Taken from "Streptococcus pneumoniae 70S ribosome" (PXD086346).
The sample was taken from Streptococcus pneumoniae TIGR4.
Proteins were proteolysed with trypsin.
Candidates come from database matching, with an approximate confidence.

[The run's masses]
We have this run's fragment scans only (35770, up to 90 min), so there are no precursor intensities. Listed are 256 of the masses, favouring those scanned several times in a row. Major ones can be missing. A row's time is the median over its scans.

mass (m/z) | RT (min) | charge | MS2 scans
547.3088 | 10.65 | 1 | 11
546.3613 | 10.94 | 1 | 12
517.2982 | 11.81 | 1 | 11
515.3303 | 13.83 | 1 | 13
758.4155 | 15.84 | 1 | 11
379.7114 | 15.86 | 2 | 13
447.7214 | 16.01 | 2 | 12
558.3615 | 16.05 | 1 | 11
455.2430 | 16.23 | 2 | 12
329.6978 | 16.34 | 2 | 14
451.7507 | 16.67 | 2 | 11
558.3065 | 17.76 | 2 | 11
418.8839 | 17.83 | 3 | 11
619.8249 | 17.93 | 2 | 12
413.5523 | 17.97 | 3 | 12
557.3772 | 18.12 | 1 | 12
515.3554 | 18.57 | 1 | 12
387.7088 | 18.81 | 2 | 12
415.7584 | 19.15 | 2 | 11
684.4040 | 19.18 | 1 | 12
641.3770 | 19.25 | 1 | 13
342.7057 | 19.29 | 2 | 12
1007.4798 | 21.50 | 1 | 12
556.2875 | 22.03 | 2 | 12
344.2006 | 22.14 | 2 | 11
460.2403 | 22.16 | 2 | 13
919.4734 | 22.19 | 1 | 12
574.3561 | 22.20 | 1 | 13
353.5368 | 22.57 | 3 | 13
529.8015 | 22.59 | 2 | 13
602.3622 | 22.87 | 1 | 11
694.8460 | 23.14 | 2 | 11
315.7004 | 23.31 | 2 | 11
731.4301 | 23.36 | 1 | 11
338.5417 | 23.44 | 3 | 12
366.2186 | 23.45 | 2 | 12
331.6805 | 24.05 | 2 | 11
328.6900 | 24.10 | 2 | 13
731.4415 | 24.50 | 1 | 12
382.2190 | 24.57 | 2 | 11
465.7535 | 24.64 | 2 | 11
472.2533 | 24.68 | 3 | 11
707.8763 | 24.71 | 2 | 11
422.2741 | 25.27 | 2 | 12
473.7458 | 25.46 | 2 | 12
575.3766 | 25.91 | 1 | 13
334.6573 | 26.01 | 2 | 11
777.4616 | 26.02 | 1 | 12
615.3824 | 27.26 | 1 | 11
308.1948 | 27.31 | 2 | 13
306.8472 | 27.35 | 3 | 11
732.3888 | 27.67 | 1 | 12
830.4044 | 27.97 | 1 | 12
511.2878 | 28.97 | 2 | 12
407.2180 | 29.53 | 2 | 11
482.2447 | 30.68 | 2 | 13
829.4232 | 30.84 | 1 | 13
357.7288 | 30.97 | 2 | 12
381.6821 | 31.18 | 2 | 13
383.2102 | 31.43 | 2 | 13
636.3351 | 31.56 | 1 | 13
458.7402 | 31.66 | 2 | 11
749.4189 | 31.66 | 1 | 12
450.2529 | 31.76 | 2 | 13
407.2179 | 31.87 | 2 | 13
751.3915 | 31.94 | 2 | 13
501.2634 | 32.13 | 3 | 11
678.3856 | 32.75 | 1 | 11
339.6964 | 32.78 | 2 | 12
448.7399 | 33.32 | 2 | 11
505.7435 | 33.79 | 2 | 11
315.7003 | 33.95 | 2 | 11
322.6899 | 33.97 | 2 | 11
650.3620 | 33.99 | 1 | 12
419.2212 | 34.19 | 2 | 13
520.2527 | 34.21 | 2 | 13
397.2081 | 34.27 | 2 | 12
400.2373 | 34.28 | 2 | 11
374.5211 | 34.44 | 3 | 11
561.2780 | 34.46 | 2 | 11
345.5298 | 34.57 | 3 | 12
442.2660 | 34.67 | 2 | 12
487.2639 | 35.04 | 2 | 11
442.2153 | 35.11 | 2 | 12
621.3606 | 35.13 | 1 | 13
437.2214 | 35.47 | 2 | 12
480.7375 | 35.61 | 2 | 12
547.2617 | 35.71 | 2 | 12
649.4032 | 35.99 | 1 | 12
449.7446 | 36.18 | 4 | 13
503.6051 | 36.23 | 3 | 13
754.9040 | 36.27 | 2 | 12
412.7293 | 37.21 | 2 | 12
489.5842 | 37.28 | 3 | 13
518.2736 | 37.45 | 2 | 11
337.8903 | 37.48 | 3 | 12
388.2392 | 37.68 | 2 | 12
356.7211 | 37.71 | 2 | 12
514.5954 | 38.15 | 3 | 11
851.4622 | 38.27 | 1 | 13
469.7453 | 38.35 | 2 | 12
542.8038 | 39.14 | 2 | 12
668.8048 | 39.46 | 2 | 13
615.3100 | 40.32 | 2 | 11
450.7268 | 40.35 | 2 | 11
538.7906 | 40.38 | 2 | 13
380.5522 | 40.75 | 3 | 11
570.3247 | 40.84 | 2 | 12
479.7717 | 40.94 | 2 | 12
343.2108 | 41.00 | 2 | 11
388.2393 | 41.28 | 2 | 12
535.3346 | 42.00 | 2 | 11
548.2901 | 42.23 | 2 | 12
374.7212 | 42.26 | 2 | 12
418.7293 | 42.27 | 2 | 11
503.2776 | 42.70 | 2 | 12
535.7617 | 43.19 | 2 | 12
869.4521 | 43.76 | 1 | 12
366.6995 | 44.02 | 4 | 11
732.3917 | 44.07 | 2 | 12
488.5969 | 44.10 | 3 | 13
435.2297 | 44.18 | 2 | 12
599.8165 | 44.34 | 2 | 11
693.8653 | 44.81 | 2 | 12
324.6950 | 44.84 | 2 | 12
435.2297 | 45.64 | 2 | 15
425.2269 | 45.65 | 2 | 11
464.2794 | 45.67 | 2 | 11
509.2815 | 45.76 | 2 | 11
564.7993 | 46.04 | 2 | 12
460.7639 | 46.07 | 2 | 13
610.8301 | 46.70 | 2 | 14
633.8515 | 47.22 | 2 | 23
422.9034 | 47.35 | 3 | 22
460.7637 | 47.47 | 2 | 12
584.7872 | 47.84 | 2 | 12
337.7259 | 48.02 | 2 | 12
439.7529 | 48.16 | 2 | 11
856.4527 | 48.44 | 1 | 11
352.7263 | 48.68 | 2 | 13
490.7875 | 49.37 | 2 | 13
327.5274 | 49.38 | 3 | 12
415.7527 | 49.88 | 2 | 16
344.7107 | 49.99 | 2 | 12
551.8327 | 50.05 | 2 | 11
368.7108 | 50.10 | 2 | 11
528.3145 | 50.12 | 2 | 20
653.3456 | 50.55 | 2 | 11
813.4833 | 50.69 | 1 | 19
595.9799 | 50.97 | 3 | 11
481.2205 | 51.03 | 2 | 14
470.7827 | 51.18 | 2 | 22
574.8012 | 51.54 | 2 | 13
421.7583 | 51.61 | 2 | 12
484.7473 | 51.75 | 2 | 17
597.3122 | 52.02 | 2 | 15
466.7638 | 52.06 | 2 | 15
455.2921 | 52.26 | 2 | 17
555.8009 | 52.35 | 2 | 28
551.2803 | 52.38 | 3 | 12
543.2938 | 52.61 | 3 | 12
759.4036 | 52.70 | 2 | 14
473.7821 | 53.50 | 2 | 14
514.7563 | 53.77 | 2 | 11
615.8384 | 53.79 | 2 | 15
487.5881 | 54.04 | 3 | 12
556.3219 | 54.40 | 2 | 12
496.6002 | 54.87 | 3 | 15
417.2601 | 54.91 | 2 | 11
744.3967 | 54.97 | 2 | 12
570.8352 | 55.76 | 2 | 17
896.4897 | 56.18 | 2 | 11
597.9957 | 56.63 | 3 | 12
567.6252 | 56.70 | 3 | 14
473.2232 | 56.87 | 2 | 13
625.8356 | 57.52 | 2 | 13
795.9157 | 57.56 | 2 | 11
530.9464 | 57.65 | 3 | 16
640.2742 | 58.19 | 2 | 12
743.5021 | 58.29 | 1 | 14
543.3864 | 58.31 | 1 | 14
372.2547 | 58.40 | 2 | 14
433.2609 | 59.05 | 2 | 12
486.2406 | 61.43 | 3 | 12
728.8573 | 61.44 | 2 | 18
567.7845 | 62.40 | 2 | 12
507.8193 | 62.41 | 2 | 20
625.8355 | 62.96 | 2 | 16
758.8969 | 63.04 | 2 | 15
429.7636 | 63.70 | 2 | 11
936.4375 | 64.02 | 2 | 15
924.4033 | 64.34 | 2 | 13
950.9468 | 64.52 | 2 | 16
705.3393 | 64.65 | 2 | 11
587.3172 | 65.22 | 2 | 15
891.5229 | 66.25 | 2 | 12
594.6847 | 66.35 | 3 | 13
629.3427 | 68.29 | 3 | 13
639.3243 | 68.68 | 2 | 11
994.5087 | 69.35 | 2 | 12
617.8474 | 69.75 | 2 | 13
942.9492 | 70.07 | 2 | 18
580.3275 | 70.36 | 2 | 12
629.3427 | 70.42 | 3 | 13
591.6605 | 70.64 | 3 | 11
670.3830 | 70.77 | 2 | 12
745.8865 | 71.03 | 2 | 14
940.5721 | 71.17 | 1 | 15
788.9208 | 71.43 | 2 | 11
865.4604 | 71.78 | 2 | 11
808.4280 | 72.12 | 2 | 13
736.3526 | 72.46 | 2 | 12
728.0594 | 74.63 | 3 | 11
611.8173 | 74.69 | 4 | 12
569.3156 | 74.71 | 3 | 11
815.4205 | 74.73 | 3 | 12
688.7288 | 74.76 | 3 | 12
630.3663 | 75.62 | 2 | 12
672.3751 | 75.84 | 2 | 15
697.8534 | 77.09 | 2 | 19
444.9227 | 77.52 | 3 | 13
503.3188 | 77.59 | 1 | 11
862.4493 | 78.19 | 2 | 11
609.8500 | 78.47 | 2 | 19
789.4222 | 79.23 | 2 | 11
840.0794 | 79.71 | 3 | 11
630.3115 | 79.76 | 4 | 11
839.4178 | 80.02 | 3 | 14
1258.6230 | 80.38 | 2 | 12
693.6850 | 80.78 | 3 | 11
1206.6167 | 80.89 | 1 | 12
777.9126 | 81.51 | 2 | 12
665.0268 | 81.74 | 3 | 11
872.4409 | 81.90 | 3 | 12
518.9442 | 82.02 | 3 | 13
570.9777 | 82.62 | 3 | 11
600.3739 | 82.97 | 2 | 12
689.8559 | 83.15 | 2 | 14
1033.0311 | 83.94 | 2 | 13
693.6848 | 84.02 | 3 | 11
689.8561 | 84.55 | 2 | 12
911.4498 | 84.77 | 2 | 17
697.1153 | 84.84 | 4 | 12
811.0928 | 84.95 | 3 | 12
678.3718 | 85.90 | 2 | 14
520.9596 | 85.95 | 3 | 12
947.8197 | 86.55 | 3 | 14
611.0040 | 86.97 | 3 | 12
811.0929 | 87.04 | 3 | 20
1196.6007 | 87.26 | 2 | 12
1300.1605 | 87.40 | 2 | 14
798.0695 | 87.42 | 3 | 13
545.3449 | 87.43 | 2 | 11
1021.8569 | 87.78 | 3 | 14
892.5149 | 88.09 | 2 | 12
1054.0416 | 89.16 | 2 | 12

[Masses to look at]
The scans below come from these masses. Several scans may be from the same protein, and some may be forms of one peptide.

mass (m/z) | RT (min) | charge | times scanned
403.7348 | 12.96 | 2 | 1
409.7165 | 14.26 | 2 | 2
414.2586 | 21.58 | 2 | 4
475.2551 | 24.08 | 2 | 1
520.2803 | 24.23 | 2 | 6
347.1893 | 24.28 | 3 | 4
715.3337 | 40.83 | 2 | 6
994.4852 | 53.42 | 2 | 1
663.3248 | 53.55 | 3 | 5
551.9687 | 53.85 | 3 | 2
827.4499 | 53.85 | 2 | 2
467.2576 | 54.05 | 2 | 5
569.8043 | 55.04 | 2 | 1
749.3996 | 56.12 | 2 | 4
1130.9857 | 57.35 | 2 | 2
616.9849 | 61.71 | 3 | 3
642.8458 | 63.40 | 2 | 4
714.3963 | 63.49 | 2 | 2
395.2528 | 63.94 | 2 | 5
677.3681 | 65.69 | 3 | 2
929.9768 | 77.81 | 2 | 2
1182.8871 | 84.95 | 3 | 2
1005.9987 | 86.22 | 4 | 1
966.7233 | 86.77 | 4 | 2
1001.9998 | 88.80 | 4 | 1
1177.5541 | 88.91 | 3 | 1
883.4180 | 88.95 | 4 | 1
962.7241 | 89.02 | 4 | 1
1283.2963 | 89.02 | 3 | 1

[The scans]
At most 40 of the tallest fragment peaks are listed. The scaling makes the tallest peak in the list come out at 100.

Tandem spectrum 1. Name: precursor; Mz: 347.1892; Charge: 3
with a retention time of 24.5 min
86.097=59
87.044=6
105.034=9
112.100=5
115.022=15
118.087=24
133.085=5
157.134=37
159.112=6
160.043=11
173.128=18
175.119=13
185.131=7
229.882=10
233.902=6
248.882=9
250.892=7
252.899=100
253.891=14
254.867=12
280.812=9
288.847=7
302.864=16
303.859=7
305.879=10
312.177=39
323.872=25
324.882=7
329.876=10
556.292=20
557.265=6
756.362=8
ID: AIVSIEDHR
Estimated confidence: secure
Alternative assignments: none found
Protein: Penicillin-binding protein 1A (ponA, Q04707) (or a close relative)
Peak assignments: 86.10 is imm. L/I; 157.13 is a2; 175.12 is y1; 185.13 is b2; 312.18 is y2; 756.36 is y6

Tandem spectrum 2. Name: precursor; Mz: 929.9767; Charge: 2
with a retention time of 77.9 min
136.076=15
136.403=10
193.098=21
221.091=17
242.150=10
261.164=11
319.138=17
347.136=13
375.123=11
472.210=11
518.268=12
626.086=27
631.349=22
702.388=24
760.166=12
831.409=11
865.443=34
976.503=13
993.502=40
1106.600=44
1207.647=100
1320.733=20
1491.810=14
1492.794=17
ID: GYFGNITLQYALQQSR
Estimated confidence: uncertain
Alternative assignments: GYFGNITIQYALQQSR [uncertain]
Protein: Penicillin-binding protein 1A (ponA, Q04707) (or a close relative)
Peak assignments (best match): 136.08 is imm. Y; 193.10 is a2; 221.09 is b2; 242.15 is internal LQ; 319.14 is internal FGN; 518.27 is y4; 631.35 is y5; 702.39 is y6; 865.44 is y7; 976.50 is b9-H2O; 993.50 is y8; 1106.60 is y9; 1207.65 is y10; 1320.73 is y11; 1491.81 is y13

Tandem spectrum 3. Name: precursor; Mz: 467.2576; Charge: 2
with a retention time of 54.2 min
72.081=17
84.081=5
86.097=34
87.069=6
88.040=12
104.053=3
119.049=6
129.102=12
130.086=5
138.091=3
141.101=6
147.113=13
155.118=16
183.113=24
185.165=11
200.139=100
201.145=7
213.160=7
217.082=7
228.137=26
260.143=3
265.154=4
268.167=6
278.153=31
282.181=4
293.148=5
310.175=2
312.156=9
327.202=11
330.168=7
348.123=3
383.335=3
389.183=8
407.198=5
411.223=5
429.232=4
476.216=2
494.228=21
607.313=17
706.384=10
ID: NLVLSEMK
Estimated confidence: secure
Alternative assignments: none found
Protein: Penicillin-binding protein 1A (ponA, Q04707) (or a close relative)
Peak assignments: 72.08 is imm. V; 84.08 is imm. K-NH3; 86.10 is imm. L/I; 104.05 is imm. M; 129.10 is y1-H2O; 130.09 is y1-NH3; 147.11 is y1; 185.17 is internal LV-CO; 200.14 is a2; 213.16 is internal LV; 217.08 is internal SE; 228.14 is b2; 260.14 is y2-H2O; 278.15 is y2; 310.18 is b3-NH3; 312.16 is internal LSE-H2O; 327.20 is b3; 330.17 is internal LSE; 348.12 is internal SEM; 389.18 is y3-H2O; 407.20 is y3; 429.23 is internal VLSE; 476.22 is y4-H2O; 494.23 is y4; 607.31 is y5; 706.38 is y6

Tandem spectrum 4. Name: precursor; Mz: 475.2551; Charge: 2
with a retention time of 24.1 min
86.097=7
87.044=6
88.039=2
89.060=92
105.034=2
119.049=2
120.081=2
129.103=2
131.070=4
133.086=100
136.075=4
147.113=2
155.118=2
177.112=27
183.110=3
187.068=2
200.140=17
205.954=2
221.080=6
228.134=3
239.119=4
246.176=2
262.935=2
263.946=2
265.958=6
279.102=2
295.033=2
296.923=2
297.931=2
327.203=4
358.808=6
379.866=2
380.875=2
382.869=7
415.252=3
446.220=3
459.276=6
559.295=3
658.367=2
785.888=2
Compared with scan 3, this peptide measures about 16.00 Da heavier. Recurring here: that scan's b2, b3 and y1.
ID: NLVLSEM(ox)K
Estimated confidence: probable
Alternative assignments: none found
Protein: Penicillin-binding protein 1A (ponA, Q04707) (or a close relative)
Peak assignments: 86.10 is imm. L/I; 129.10 is y1-H2O; 147.11 is y1; 200.14 is a2; 228.13 is b2; 327.20 is b3

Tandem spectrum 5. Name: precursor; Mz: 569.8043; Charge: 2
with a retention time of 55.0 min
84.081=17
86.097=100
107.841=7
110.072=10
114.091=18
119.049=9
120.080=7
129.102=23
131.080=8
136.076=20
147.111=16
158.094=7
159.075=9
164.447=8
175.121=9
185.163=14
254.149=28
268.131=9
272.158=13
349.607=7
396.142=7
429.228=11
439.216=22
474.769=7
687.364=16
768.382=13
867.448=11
ID: GTIVDTIYEK
Estimated confidence: secure
Alternative assignments: none found
Protein: UDP-N-acetylglucosamine 1-carboxyvinyltransferase 2 (murA2, Q97QW6)
Peak assignments: 84.08 is imm. K-NH3; 86.10 is imm. L/I; 129.10 is y1-H2O; 131.08 is a2; 136.08 is imm. Y; 147.11 is y1; 159.08 is b2; 254.15 is b3-H2O; 272.16 is b3; 429.23 is internal TIVD; 439.22 is y3; 867.45 is y7

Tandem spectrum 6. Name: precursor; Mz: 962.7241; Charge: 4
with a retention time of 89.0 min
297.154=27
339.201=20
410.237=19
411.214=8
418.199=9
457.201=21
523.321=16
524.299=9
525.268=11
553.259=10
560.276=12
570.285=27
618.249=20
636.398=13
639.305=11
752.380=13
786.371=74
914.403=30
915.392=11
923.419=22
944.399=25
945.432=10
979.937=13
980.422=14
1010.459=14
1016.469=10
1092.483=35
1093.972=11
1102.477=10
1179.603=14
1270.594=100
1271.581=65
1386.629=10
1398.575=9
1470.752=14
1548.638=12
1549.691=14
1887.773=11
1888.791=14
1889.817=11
ID: DLNNLSLPQLALLAGMPQAPNQYDPYSHPEAAQDR
Estimated confidence: probable
Alternative assignments: none found
Protein: Penicillin-binding protein 1A (ponA, Q04707) (or a close relative)
Peak assignments: 297.15 is internal PQA; 339.20 is internal LPQ; 410.24 is internal PQLA; 418.20 is y3; 457.20 is b4; 523.32 is internal PQLAL; 553.26 is b5-NH3; 560.28 is y5; 570.29 is b5; 618.25 is internal PNQYD; 639.31 is b6-H2O; 752.38 is b7-H2O; 786.37 is y7; 923.42 is y8; 944.40 is y16²⁺; 979.94 is y17²⁺; 1010.46 is y9; 1092.48 is y19²⁺

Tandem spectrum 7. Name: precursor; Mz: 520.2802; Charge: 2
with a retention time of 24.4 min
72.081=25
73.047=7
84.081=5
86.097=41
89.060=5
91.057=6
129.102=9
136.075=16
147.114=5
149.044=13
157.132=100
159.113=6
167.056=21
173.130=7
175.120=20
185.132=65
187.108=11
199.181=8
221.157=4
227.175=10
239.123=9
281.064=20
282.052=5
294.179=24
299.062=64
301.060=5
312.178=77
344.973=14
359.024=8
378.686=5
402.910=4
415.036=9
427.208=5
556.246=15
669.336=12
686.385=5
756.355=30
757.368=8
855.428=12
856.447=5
Same neutral mass as scan 1, in a different charge state and at about the same time. Shared peaks include scan 1's b2, y1, y2 and y6.
ID: AIVSIEDHR
Estimated confidence: secure
Alternative assignments: none found
Protein: Penicillin-binding protein 1A (ponA, Q04707) (or a close relative)
Peak assignments: 72.08 is imm. V; 86.10 is imm. L/I; 157.13 is a2; 159.11 is internal VS-CO; 175.12 is y1; 185.13 is b2; 187.11 is internal VS; 312.18 is y2; 378.69 is y6²⁺; 427.21 is y3; 556.25 is y4; 669.34 is y5; 756.36 is y6; 855.43 is y7

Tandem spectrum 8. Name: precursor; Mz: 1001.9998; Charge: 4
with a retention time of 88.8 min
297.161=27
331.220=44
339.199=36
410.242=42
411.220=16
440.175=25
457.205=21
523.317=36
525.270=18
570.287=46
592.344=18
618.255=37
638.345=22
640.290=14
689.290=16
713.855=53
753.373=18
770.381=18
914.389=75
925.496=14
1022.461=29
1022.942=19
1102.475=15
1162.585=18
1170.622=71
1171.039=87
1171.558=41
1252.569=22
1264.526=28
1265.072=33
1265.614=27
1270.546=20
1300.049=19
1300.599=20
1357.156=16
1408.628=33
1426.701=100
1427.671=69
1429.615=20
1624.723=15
ID: DLNNLSLPQLALLAGMPQ(deam)APNQYDPYSHPEAAQDRR
Estimated confidence: outside chance
Alternative assignments: DLNNLSLPQLALLAGMPQAPNQYDPYSHPEAAQDRR with an M+1 precursor [outside chance]; DLNNLSLPQLALLAGMPQAPN(deam)QYDPYSHPEAAQDRR [outside chance]
Protein: Penicillin-binding protein 1A (ponA, Q04707) (or a close relative), if the peptide is right
Peak assignments (best match): 331.22 is y2; 410.24 is internal PQLA; 440.18 is b4-NH3; 457.21 is b4; 570.29 is b5; 618.26 is internal PNQYD; 640.29 is b6-NH3; 713.86 is y12²⁺; 753.37 is b7-NH3; 1022.46 is y17²⁺; 1171.04 is y20²⁺; 1265.07 is y22²⁺; 1300.60 is y23²⁺; 1426.70 is y12

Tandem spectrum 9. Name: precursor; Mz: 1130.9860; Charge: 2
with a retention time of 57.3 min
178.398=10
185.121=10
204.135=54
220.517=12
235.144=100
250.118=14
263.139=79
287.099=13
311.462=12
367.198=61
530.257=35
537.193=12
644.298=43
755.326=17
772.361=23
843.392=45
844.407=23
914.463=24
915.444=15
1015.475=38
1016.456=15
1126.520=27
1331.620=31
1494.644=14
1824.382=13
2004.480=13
ID: VYMSNGNYGMQTAAQNYYGK with an M+1 precursor
Estimated confidence: probable
Alternative assignments: none found
Peak assignments: 204.14 is y2; 235.14 is a2; 263.14 is b2; 367.20 is y3; 530.26 is y4; 644.30 is y5; 755.33 is y6-NH3; 772.36 is y6; 843.39 is y7; 1015.48 is y9; 1126.52 is y10-NH3; 1331.62 is y12; 1494.64 is y13

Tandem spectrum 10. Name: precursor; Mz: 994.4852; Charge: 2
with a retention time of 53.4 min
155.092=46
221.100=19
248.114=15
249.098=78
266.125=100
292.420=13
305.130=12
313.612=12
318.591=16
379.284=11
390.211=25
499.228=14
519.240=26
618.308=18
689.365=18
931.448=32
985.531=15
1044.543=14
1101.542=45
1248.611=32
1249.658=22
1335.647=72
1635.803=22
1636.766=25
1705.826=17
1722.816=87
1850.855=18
ID: HQSSNVSFGINQAVETNR
Estimated confidence: probable
Alternative assignments: none found
Protein: Penicillin-binding protein 1A (ponA, Q04707) (or a close relative)
Peak assignments: 248.11 is b2-H2O; 249.10 is b2-NH3; 266.13 is b2; 390.21 is y3; 689.37 is y6; 931.45 is y8; 1044.54 is y9; 1248.61 is y11; 1335.65 is y12; 1635.80 is y15; 1705.83 is y16-NH3; 1722.82 is y16

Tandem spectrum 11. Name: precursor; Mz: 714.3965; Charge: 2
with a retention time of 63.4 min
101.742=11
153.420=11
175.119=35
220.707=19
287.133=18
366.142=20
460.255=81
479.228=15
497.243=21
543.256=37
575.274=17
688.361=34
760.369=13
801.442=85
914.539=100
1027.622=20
ID: GAGTNIIIIDGVER
Estimated confidence: secure
Alternative assignments: none found
Protein: UDP-N-acetylglucosamine 1-carboxyvinyltransferase 2 (murA2, Q97QW6)
Peak assignments: 175.12 is y1; 287.13 is b4; 460.26 is y4; 497.24 is b6-NH3; 575.27 is y5; 688.36 is y6; 801.44 is y7; 914.54 is y8; 1027.62 is y9

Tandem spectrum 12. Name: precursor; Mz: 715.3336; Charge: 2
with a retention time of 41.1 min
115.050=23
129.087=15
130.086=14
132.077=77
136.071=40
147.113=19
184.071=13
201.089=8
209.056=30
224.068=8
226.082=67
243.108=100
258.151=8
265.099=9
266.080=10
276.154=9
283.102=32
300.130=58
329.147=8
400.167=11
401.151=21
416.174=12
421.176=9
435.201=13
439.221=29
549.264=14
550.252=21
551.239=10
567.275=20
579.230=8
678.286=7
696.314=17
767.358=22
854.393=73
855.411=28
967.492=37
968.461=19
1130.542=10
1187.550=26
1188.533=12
ID: NQGYISAEQYEK
Estimated confidence: secure
Alternative assignments: none found
Protein: Penicillin-binding protein 1A (ponA, Q04707) (or a close relative)
Peak assignments: 130.09 is y1-NH3; 147.11 is y1; 201.09 is internal AE; 226.08 is b2-NH3; 243.11 is b2; 276.15 is y2; 283.10 is b3-NH3; 300.13 is b3; 329.15 is internal AEQ; 439.22 is y3; 549.26 is y4-H2O; 550.25 is y4-NH3; 567.28 is y4; 696.31 is y5; 767.36 is y6; 854.39 is y7; 967.49 is y8; 1130.54 is y9; 1187.55 is y10

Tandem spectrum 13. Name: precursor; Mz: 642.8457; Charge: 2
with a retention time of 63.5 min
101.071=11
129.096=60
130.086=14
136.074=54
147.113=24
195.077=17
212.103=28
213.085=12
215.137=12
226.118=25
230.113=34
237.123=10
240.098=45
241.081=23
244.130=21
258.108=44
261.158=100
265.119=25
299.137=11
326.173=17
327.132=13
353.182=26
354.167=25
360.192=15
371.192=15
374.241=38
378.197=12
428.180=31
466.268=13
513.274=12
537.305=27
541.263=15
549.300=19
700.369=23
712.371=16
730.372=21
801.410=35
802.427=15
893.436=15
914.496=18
ID: QEILTYYINK
Estimated confidence: secure
Alternative assignments: none found
Protein: Penicillin-binding protein 1A (ponA, Q04707) (or a close relative)
Peak assignments: 101.07 is a1; 130.09 is y1-NH3; 136.07 is imm. Y; 147.11 is y1; 215.14 is internal LT; 230.11 is a2; 237.12 is internal TY-CO; 240.10 is b2-H2O; 241.08 is b2-NH3; 244.13 is y2-NH3; 258.11 is b2; 261.16 is y2; 265.12 is internal TY; 299.14 is internal YY-CO; 327.13 is internal YY; 353.18 is b3-H2O; 354.17 is b3-NH3; 371.19 is b3; 374.24 is y3; 428.18 is internal TYY; 466.27 is b4-H2O; 537.31 is y4; 541.26 is internal LTYY; 700.37 is y5; 730.37 is b6-H2O; 801.41 is y6; 893.44 is b7-H2O; 914.50 is y7

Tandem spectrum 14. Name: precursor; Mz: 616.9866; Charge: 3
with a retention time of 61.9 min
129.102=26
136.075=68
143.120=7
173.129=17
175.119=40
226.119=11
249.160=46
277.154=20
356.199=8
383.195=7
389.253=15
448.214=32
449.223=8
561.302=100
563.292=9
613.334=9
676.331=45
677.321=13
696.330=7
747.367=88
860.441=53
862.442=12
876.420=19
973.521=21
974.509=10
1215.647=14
ID: IYDNKNQLIADLGSER
Estimated confidence: secure
Alternative assignments: none found
Protein: Penicillin-binding protein 1A (ponA, Q04707) (or a close relative)
Peak assignments: 136.08 is imm. Y; 175.12 is y1; 249.16 is a2; 277.15 is b2; 448.21 is y4; 561.30 is y5; 676.33 is y6; 747.37 is y7; 860.44 is y8; 876.42 is b7; 973.52 is y9; 1215.65 is y11

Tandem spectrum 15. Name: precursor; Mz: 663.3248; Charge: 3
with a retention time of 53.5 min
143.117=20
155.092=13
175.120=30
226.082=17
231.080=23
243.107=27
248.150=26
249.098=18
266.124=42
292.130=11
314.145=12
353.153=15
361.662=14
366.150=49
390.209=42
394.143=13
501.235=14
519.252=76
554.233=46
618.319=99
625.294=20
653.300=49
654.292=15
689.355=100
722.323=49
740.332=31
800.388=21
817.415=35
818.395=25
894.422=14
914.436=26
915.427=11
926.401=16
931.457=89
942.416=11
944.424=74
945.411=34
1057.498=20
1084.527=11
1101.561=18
Same neutral mass as scan 10, at another charge and at about the same time. The peaks in common include that scan's b2, y3, y6 and y8.
ID: HQSSNVSFGINQAVETNR
Estimated confidence: secure
Alternative assignments: none found
Protein: Penicillin-binding protein 1A (ponA, Q04707) (or a close relative)
Peak assignments: 175.12 is y1; 243.11 is internal NQ; 249.10 is b2-NH3; 266.12 is b2; 292.13 is internal SFG; 314.15 is internal NQA; 353.15 is b3; 361.66 is b7-H2O²⁺; 390.21 is y3; 501.24 is y4-H2O; 519.25 is y4; 554.23 is b5; 618.32 is y5; 653.30 is b6; 689.36 is y6; 722.32 is b7-H2O; 740.33 is b7; 800.39 is y7-NH3; 817.42 is y7; 818.40 is y15²⁺; 914.44 is y8-NH3; 926.40 is b9-H2O; 931.46 is y8; 944.42 is b9; 1057.50 is b10; 1084.53 is y10-NH3; 1101.56 is y10

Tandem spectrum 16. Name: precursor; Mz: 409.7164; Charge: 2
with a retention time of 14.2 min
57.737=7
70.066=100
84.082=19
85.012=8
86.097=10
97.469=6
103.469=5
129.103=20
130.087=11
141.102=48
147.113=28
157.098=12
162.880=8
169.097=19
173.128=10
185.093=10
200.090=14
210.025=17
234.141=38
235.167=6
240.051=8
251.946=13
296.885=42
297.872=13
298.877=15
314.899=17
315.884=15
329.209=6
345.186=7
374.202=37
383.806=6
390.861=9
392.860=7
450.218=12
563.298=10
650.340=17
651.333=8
ID: APSLSESK
Estimated confidence: secure
Alternative assignments: none found
Protein: Penicillin-binding protein 1A (ponA, Q04707) (or a close relative)
Peak assignments: 70.07 is imm. P; 84.08 is imm. K-NH3; 86.10 is imm. L/I; 129.10 is y1-H2O; 130.09 is y1-NH3; 141.10 is a2; 147.11 is y1; 157.10 is internal PS-CO; 169.10 is b2; 185.09 is internal PS; 234.14 is y2; 374.20 is y7²⁺; 450.22 is y4; 563.30 is y5; 650.34 is y6

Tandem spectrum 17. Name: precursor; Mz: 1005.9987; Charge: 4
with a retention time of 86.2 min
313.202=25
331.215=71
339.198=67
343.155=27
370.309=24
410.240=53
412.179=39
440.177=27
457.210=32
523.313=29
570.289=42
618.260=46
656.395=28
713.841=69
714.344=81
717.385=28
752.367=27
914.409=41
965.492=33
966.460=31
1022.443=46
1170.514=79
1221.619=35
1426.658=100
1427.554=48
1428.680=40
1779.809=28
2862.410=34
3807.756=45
ID: DLNNLSLPQLALLAGM(ox)PQAPNQYDPYSHPEAAQDRR with an M+1 precursor
Estimated confidence: uncertain
Alternative assignments: none found
Protein: Penicillin-binding protein 1A (ponA, Q04707) (or a close relative), if the peptide is right
Peak assignments: 331.22 is y2; 339.20 is internal LPQ; 343.16 is b3; 440.18 is b4-NH3; 457.21 is b4; 570.29 is b5; 713.84 is y12²⁺; 714.34 is y12²⁺ M+1; 1022.44 is y17²⁺; 1170.51 is y20²⁺; 1426.66 is y12

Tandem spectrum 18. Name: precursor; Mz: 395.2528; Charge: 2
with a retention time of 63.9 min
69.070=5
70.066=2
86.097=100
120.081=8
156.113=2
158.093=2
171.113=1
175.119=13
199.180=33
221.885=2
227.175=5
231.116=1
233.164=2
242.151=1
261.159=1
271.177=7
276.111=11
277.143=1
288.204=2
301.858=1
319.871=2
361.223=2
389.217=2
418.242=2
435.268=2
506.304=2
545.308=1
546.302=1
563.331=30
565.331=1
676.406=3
ID: ILGAFLR
Estimated confidence: uncertain
Alternative assignments: IIGAFLR [uncertain]
Protein: Penicillin-binding protein 1A (ponA, Q04707) (or a close relative)
Peak assignments (best match): 86.10 is imm. L/I; 120.08 is imm. F; 158.09 is y1-NH3; 171.11 is internal LG; 175.12 is y1; 199.18 is a2; 227.18 is b2; 233.16 is internal FL-CO; 242.15 is internal LGA; 261.16 is internal FL; 271.18 is y2-NH3; 288.20 is y2; 389.22 is internal LGAF; 418.24 is y3-NH3; 435.27 is y3; 506.30 is y4; 546.30 is y5-NH3; 563.33 is y5; 676.41 is y6

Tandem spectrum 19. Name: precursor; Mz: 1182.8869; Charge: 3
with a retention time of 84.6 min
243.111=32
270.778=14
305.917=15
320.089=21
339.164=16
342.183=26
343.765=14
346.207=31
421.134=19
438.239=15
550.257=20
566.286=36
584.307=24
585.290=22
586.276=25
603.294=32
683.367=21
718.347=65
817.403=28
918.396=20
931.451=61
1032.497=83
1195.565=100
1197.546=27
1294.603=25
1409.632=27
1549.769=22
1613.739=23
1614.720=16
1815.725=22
ID: EVINQVEEETGYNLLTTGM(ox)DVYTNVDQEAQK
Estimated confidence: probable
Alternative assignments: none found
Protein: Penicillin-binding protein 1A (ponA, Q04707) (or a close relative)
Peak assignments: 243.11 is internal NQ; 320.09 is internal GM(ox)D; 346.21 is y3; 438.24 is b4-H2O; 566.29 is b5-H2O; 584.31 is b5; 585.29 is y5-H2O; 586.28 is y5-NH3; 683.37 is b6; 718.35 is y6; 817.40 is y7; 931.45 is y8; 1032.50 is y9; 1195.57 is y10; 1294.60 is y11; 1409.63 is y12; 1613.74 is y14

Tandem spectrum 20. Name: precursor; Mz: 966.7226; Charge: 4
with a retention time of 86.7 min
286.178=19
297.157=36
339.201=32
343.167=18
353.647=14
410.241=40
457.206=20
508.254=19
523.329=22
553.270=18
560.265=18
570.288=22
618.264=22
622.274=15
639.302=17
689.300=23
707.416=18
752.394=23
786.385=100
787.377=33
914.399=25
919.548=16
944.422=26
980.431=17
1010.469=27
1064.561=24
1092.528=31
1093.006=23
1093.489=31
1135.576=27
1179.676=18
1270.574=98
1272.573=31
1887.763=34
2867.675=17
Compared with scan 6, this peptide measures about 15.99 Da heavier. The peaks in common include that scan's b4, b5, y7 and y9.
ID: DLNNLSLPQLALLAGM(ox)PQAPNQYDPYSHPEAAQDR
Estimated confidence: uncertain
Alternative assignments: none found
Protein: Penicillin-binding protein 1A (ponA, Q04707) (or a close relative), if the peptide is right
Peak assignments: 297.16 is internal PQA; 343.17 is b3; 410.24 is internal PQLA; 457.21 is b4; 508.25 is internal PQAPN; 523.33 is internal PQLAL; 553.27 is b5-NH3; 570.29 is b5; 639.30 is b6-H2O; 752.39 is b7-H2O; 786.39 is y7; 944.42 is y16²⁺; 1010.47 is y9; 1270.57 is y11

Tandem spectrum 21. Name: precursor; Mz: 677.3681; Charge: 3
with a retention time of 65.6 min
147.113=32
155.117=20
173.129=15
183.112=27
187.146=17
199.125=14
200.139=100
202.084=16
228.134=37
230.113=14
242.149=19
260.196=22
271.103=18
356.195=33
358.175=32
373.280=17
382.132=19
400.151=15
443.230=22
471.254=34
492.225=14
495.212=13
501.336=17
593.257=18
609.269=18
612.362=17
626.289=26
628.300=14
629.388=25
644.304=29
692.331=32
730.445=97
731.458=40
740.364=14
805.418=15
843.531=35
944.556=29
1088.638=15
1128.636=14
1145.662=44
ID: NLQSNSLQGGSTLTQQLIK
Estimated confidence: secure
Alternative assignments: none found
Protein: Penicillin-binding protein 1A (ponA, Q04707)
Peak assignments: 147.11 is y1; 187.15 is y3²⁺; 200.14 is a2; 202.08 is internal SN; 228.13 is b2; 230.11 is internal TQ; 242.15 is internal LQ; 260.20 is y2; 356.20 is b3; 358.18 is internal TQQ; 373.28 is y3; 443.23 is b4; 471.25 is internal LTQQ; 501.34 is y4; 612.36 is y5-NH3; 626.29 is b6-H2O; 629.39 is y5; 644.30 is b6; 730.45 is y6; 740.36 is b7-NH3; 843.53 is y7; 1088.64 is y10; 1128.64 is y11-NH3; 1145.66 is y11

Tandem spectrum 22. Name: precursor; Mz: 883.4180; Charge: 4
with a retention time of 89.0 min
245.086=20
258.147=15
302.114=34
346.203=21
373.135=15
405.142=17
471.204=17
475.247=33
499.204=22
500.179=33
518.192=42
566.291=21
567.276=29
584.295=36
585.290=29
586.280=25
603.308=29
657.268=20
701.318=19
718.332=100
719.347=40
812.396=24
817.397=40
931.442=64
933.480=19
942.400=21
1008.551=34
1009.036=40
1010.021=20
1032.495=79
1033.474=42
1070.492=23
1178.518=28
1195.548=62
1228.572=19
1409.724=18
Relative to scan 19, the neutral mass is about 16.00 Da lighter. Shared peaks include scan 19's b5, y3, y6, y7, y8, y9 and y10.
ID: EVINQVEEETGYNLLTTGMDVYTNVDQEAQK
Estimated confidence: probable
Alternative assignments: none found
Protein: Penicillin-binding protein 1A (ponA, Q04707) (or a close relative)
Peak assignments: 258.15 is y2-NH3; 346.20 is y3; 373.14 is internal DQE; 405.14 is internal TGMD; 475.25 is y4; 566.29 is b5-H2O; 567.28 is b5-NH3; 584.30 is b5; 585.29 is y5-H2O; 586.28 is y5-NH3; 603.31 is y5; 718.33 is y6; 817.40 is y7; 931.44 is y8; 1032.50 is y9; 1070.49 is b9; 1178.52 is y10-NH3; 1195.55 is y10; 1228.57 is b11

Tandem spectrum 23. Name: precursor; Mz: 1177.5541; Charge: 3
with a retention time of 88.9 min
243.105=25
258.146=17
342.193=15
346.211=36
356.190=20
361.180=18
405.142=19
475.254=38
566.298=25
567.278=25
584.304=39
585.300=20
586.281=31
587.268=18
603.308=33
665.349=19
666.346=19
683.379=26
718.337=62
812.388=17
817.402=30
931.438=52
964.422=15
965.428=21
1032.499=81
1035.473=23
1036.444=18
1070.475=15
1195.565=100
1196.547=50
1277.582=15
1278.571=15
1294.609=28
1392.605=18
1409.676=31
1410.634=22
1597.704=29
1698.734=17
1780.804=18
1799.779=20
The same neutral mass as scan 22, in a different charge state and at about the same time. Shared peaks include that scan's y3, y4, y5, y6, y7, y8, y9 and y10.
ID: EVINQVEEETGYNLLTTGMDVYTNVDQEAQK
Estimated confidence: secure
Alternative assignments: none found
Protein: Penicillin-binding protein 1A (ponA, Q04707) (or a close relative)
Peak assignments: 258.15 is y2-NH3; 346.21 is y3; 405.14 is internal TGMD; 475.25 is y4; 566.30 is b5-H2O; 567.28 is b5-NH3; 584.30 is b5; 585.30 is y5-H2O; 586.28 is y5-NH3; 603.31 is y5; 665.35 is b6-H2O; 666.35 is b6-NH3; 683.38 is b6; 718.34 is y6; 817.40 is y7; 931.44 is y8; 1032.50 is y9; 1195.57 is y10; 1277.58 is y11-NH3; 1294.61 is y11; 1392.61 is y12-NH3; 1409.68 is y12; 1597.70 is y14; 1698.73 is y15; 1799.78 is y16

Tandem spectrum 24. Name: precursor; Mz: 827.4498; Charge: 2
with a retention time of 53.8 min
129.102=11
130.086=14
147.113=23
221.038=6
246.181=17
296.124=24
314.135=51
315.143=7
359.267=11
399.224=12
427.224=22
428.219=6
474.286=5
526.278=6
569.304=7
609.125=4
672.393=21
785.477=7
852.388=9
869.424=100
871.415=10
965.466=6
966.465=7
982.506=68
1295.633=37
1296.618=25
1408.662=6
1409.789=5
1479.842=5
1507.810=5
ID: RVNAQANDIPTDLVK
Estimated confidence: secure
Alternative assignments: none found
Protein: Penicillin-binding protein 1A (ponA, Q04707) (or a close relative)
Peak assignments: 129.10 is y1-H2O; 130.09 is y1-NH3; 147.11 is y1; 246.18 is y2; 296.12 is internal PTD-H2O; 314.14 is internal PTD; 359.27 is y3; 474.29 is y4; 672.39 is y6; 785.48 is y7; 852.39 is b8-NH3; 869.42 is b8; 982.51 is b9; 1295.63 is b12

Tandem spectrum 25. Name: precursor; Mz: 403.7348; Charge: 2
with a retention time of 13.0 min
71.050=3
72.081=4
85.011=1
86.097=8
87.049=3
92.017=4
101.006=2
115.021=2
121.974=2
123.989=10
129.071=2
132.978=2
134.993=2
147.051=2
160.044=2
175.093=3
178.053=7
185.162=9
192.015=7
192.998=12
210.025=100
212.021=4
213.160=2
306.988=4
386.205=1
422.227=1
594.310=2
ID: LVATTSSK
Estimated confidence: probable
Alternative assignments: none found
Protein: Penicillin-binding protein 1A (ponA, Q04707) (or a close relative)
Peak assignments: 72.08 is imm. V; 86.10 is imm. L/I; 185.16 is a2; 213.16 is b2; 422.23 is y4; 594.31 is y6

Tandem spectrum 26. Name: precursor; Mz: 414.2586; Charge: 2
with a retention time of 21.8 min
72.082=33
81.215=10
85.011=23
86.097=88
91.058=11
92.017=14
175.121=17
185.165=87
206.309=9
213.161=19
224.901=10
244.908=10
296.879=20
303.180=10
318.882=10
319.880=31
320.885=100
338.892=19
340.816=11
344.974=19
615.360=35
ID: VIAQLGAR
Estimated confidence: probable
Alternative assignments: none found
Protein: Penicillin-binding protein 1A (ponA, Q04707) (or a close relative)
Peak assignments: 72.08 is imm. V; 86.10 is imm. L/I; 175.12 is y1; 185.17 is a2; 213.16 is b2; 303.18 is y3; 615.36 is y6

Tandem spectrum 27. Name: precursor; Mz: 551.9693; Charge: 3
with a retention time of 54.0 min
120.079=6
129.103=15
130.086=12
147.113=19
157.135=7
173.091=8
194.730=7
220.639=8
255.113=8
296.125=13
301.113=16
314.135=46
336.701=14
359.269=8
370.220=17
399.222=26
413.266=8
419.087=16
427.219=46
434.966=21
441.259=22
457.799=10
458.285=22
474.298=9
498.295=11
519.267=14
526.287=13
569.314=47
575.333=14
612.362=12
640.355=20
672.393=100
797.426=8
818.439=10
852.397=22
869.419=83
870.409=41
Same neutral mass as scan 24, at another charge and at about the same time. Shared peaks include that scan's b8, y1, y3, y4 and y6.
ID: RVNAQANDIPTDLVK
Estimated confidence: secure
Alternative assignments: none found
Protein: Penicillin-binding protein 1A (ponA, Q04707) (or a close relative)
Peak assignments: 120.08 is b2-NH3²⁺; 129.10 is y1-H2O; 130.09 is y1-NH3; 147.11 is y1; 296.13 is internal PTD-H2O; 301.11 is internal AND; 314.14 is internal PTD; 336.70 is y6²⁺; 359.27 is y3; 370.22 is b3; 427.22 is internal DIPT; 441.26 is b4; 474.30 is y4; 526.29 is internal PTDLV; 569.31 is b5; 575.33 is y5; 612.36 is a6; 640.36 is b6; 672.39 is y6; 852.40 is b8-NH3; 869.42 is b8

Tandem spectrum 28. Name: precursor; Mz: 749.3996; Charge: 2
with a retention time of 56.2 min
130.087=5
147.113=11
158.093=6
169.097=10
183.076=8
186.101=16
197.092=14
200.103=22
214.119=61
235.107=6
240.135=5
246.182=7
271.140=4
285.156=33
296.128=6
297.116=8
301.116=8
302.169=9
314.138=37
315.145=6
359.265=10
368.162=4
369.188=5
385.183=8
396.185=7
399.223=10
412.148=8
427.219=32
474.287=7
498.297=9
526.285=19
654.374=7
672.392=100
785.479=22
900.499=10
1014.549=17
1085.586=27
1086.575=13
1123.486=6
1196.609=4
Against scan 24, the neutral mass is about 156.10 Da lighter. The peaks in common include that scan's y1, y2, y3, y4, y6 and y7.
ID: VNAQANDIPTDLVK
Estimated confidence: secure
Alternative assignments: none found
Protein: Penicillin-binding protein 1A (ponA, Q04707) (or a close relative)
Peak assignments: 130.09 is y1-NH3; 147.11 is y1; 197.09 is b2-NH3; 200.10 is internal AQ; 214.12 is b2; 246.18 is y2; 271.14 is internal AQA; 285.16 is b3; 301.12 is internal AND; 314.14 is internal PTD; 359.27 is y3; 385.18 is internal NAQA; 396.19 is b4-NH3; 427.22 is internal DIPT; 474.29 is y4; 526.29 is internal PTDLV; 672.39 is y6; 785.48 is y7; 900.50 is y8; 1014.55 is y9; 1085.59 is y10; 1196.61 is y11-NH3

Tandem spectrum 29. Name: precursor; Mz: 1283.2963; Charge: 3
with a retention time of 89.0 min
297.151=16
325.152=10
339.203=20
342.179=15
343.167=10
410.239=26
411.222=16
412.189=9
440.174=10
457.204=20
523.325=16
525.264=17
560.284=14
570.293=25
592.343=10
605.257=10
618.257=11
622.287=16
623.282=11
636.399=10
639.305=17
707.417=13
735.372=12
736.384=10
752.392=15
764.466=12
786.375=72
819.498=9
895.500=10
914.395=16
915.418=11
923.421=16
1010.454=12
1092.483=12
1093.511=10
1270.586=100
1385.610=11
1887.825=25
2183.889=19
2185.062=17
The same neutral mass as scan 6, at another charge and at about the same time. Recurring here: that scan's b4, b5, y5, y7, y8, y9 and y19²⁺.
ID: DLNNLSLPQLALLAGMPQAPNQYDPYSHPEAAQDR
Estimated confidence: probable
Alternative assignments: none found
Protein: Penicillin-binding protein 1A (ponA, Q04707) (or a close relative)
Peak assignments: 325.15 is b3-H2O; 339.20 is internal LPQ; 342.18 is internal LNN; 343.17 is b3; 410.24 is internal PQLA; 440.17 is b4-NH3; 457.20 is b4; 523.33 is internal PQLAL; 560.28 is y5; 570.29 is b5; 639.31 is b6-H2O; 752.39 is b7-H2O; 786.38 is y7; 923.42 is y8; 1010.45 is y9; 1092.48 is y19²⁺; 1270.59 is y11; 1385.61 is y12; 1887.83 is y16

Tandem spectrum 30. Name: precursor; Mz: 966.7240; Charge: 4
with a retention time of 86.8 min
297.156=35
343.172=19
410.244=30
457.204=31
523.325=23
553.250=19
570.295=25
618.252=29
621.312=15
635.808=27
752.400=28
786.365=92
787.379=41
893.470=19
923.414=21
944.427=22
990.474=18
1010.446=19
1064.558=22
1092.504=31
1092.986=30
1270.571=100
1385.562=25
ID: DLNNLSLPQLALLAGM(ox)PQAPNQYDPYSHPEAAQDR
Estimated confidence: outside chance
Alternative assignments: DLNNLSLPQLALLAGM(ox)PQAPNKYDPYSHPEAAQDR [outside chance]
Protein: Penicillin-binding protein 1A (ponA, Q04707) (or a close relative), if the peptide is right
Peak assignments (best match): 297.16 is internal PQA; 457.20 is b4; 523.33 is internal PQLAL; 570.30 is b5; 618.25 is internal PNQYD; 752.40 is b7-H2O; 786.37 is y7; 944.43 is y16²⁺; 1010.45 is y9; 1092.50 is y19²⁺; 1270.57 is y11

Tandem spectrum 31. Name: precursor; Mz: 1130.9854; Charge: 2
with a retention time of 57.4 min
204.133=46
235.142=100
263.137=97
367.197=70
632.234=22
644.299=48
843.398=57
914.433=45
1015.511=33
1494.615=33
ID: VYMSNGNYGMQTAAENYYGK
Estimated confidence: uncertain
Alternative assignments: none found
Protein: Penicillin-binding protein 1A (ponA, Q04707) (or a close relative), if the peptide is right
Peak assignments: 204.13 is y2; 235.14 is a2; 263.14 is b2; 367.20 is y3; 644.30 is y5

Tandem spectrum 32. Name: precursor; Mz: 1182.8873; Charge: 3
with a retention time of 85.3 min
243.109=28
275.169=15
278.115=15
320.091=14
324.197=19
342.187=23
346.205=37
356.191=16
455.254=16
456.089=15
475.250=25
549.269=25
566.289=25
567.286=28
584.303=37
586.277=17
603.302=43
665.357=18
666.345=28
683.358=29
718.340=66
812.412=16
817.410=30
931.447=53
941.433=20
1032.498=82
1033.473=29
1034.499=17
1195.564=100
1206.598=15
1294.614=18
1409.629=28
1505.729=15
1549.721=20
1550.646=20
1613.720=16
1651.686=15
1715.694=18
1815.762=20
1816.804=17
The same precursor as scan 19. The peaks in common include that scan's y6, y7, y8, y9, y10, y11, y12 and y14.
ID: EVINQVEEETGYNLLTTGM(ox)DVYTNVDQEAQK
Estimated confidence: probable
Alternative assignments: none found
Protein: Penicillin-binding protein 1A (ponA, Q04707) (or a close relative)
Peak assignments: 243.11 is internal NQ; 275.17 is y2; 278.12 is internal YN; 320.09 is internal GM(ox)D; 324.20 is b3-H2O; 346.21 is y3; 356.19 is internal INQ; 475.25 is y4; 566.29 is b5-H2O; 567.29 is b5-NH3; 584.30 is b5; 586.28 is y5-NH3; 603.30 is y5; 665.36 is b6-H2O; 666.35 is b6-NH3; 718.34 is y6; 812.41 is b7; 817.41 is y7; 931.45 is y8; 1032.50 is y9; 1195.56 is y10; 1294.61 is y11; 1409.63 is y12; 1549.72 is y14-CH4SO; 1613.72 is y14

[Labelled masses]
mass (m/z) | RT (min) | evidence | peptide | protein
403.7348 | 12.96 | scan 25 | LVATTSSK | ponA (or a close relative)
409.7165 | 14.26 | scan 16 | APSLSESK | ponA (or a close relative)
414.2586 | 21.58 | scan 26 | VIAQLGAR | ponA (or a close relative)
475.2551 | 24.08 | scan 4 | NLVLSEM(ox)K | ponA (or a close relative)
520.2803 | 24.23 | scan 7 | AIVSIEDHR | ponA (or a close relative)
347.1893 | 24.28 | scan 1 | AIVSIEDHR | ponA (or a close relative)
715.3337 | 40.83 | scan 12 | NQGYISAEQYEK | ponA (or a close relative)
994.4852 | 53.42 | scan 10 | HQSSNVSFGINQAVETNR | ponA (or a close relative)
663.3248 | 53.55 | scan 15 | HQSSNVSFGINQAVETNR | ponA (or a close relative)
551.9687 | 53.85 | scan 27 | RVNAQANDIPTDLVK | ponA (or a close relative)
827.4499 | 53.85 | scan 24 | RVNAQANDIPTDLVK | ponA (or a close relative)
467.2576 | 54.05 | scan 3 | NLVLSEMK | ponA (or a close relative)
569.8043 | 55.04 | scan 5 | GTIVDTIYEK | murA2
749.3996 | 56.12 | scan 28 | VNAQANDIPTDLVK | ponA (or a close relative)
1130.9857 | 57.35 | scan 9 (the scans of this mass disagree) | VYMSNGNYGMQTAAQNYYGK with an M+1 precursor | -
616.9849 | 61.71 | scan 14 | IYDNKNQLIADLGSER | ponA (or a close relative)
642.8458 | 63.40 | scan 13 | QEILTYYINK | ponA (or a close relative)
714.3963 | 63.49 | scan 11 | GAGTNIIIIDGVER | murA2
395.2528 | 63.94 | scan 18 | ILGAFLR (I or L uncertain) | ponA (or a close relative)
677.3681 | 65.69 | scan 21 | NLQSNSLQGGSTLTQQLIK | ponA
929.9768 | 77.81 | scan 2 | GYFGNITLQYALQQSR (I or L uncertain) | ponA (or a close relative)
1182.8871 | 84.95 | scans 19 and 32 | EVINQVEEETGYNLLTTGM(ox)DVYTNVDQEAQK | ponA (or a close relative)
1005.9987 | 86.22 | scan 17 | DLNNLSLPQLALLAGM(ox)PQAPNQYDPYSHPEAAQDRR with an M+1 precursor (uncertain) | ponA (or a close relative), if the peptide is right
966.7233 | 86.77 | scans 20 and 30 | DLNNLSLPQLALLAGM(ox)PQAPNQYDPYSHPEAAQDR (uncertain) | ponA (or a close relative), if the peptide is right
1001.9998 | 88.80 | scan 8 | DLNNLSLPQLALLAGMPQ(deam)APNQYDPYSHPEAAQDRR (only a guess) | ponA (or a close relative), if the peptide is right
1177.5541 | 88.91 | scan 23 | EVINQVEEETGYNLLTTGMDVYTNVDQEAQK | ponA (or a close relative)
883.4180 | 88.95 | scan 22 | EVINQVEEETGYNLLTTGMDVYTNVDQEAQK | ponA (or a close relative)
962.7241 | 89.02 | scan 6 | DLNNLSLPQLALLAGMPQAPNQYDPYSHPEAAQDR | ponA (or a close relative)
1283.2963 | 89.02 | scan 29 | DLNNLSLPQLALLAGMPQAPNQYDPYSHPEAAQDR | ponA (or a close relative)

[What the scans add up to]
- Scans 1, 2, 3, 4, 6, 7, 10, 12, 13, 14, 15, 16, 18, 19, 21, 22, 23, 24, 25, 26, 27, 28, 29 and 32: 16 peptides of Penicillin-binding protein 1A (ponA, Q04707). These scans cover residues 39-94, 106-131, 164-173, 194-228, 230-249, 278-308, 341-366 and 414-429 of its 719 residues. 15 of the peptides could also come from a close relative. Scans 8, 17, 20, 30 and 31 may belong here too.
- Scans 5 and 11: 2 peptides of UDP-N-acetylglucosamine 1-carboxyvinyltransferase 2 (murA2, Q97QW6). These scans cover residues 209-222 and 322-331 of its 419 residues.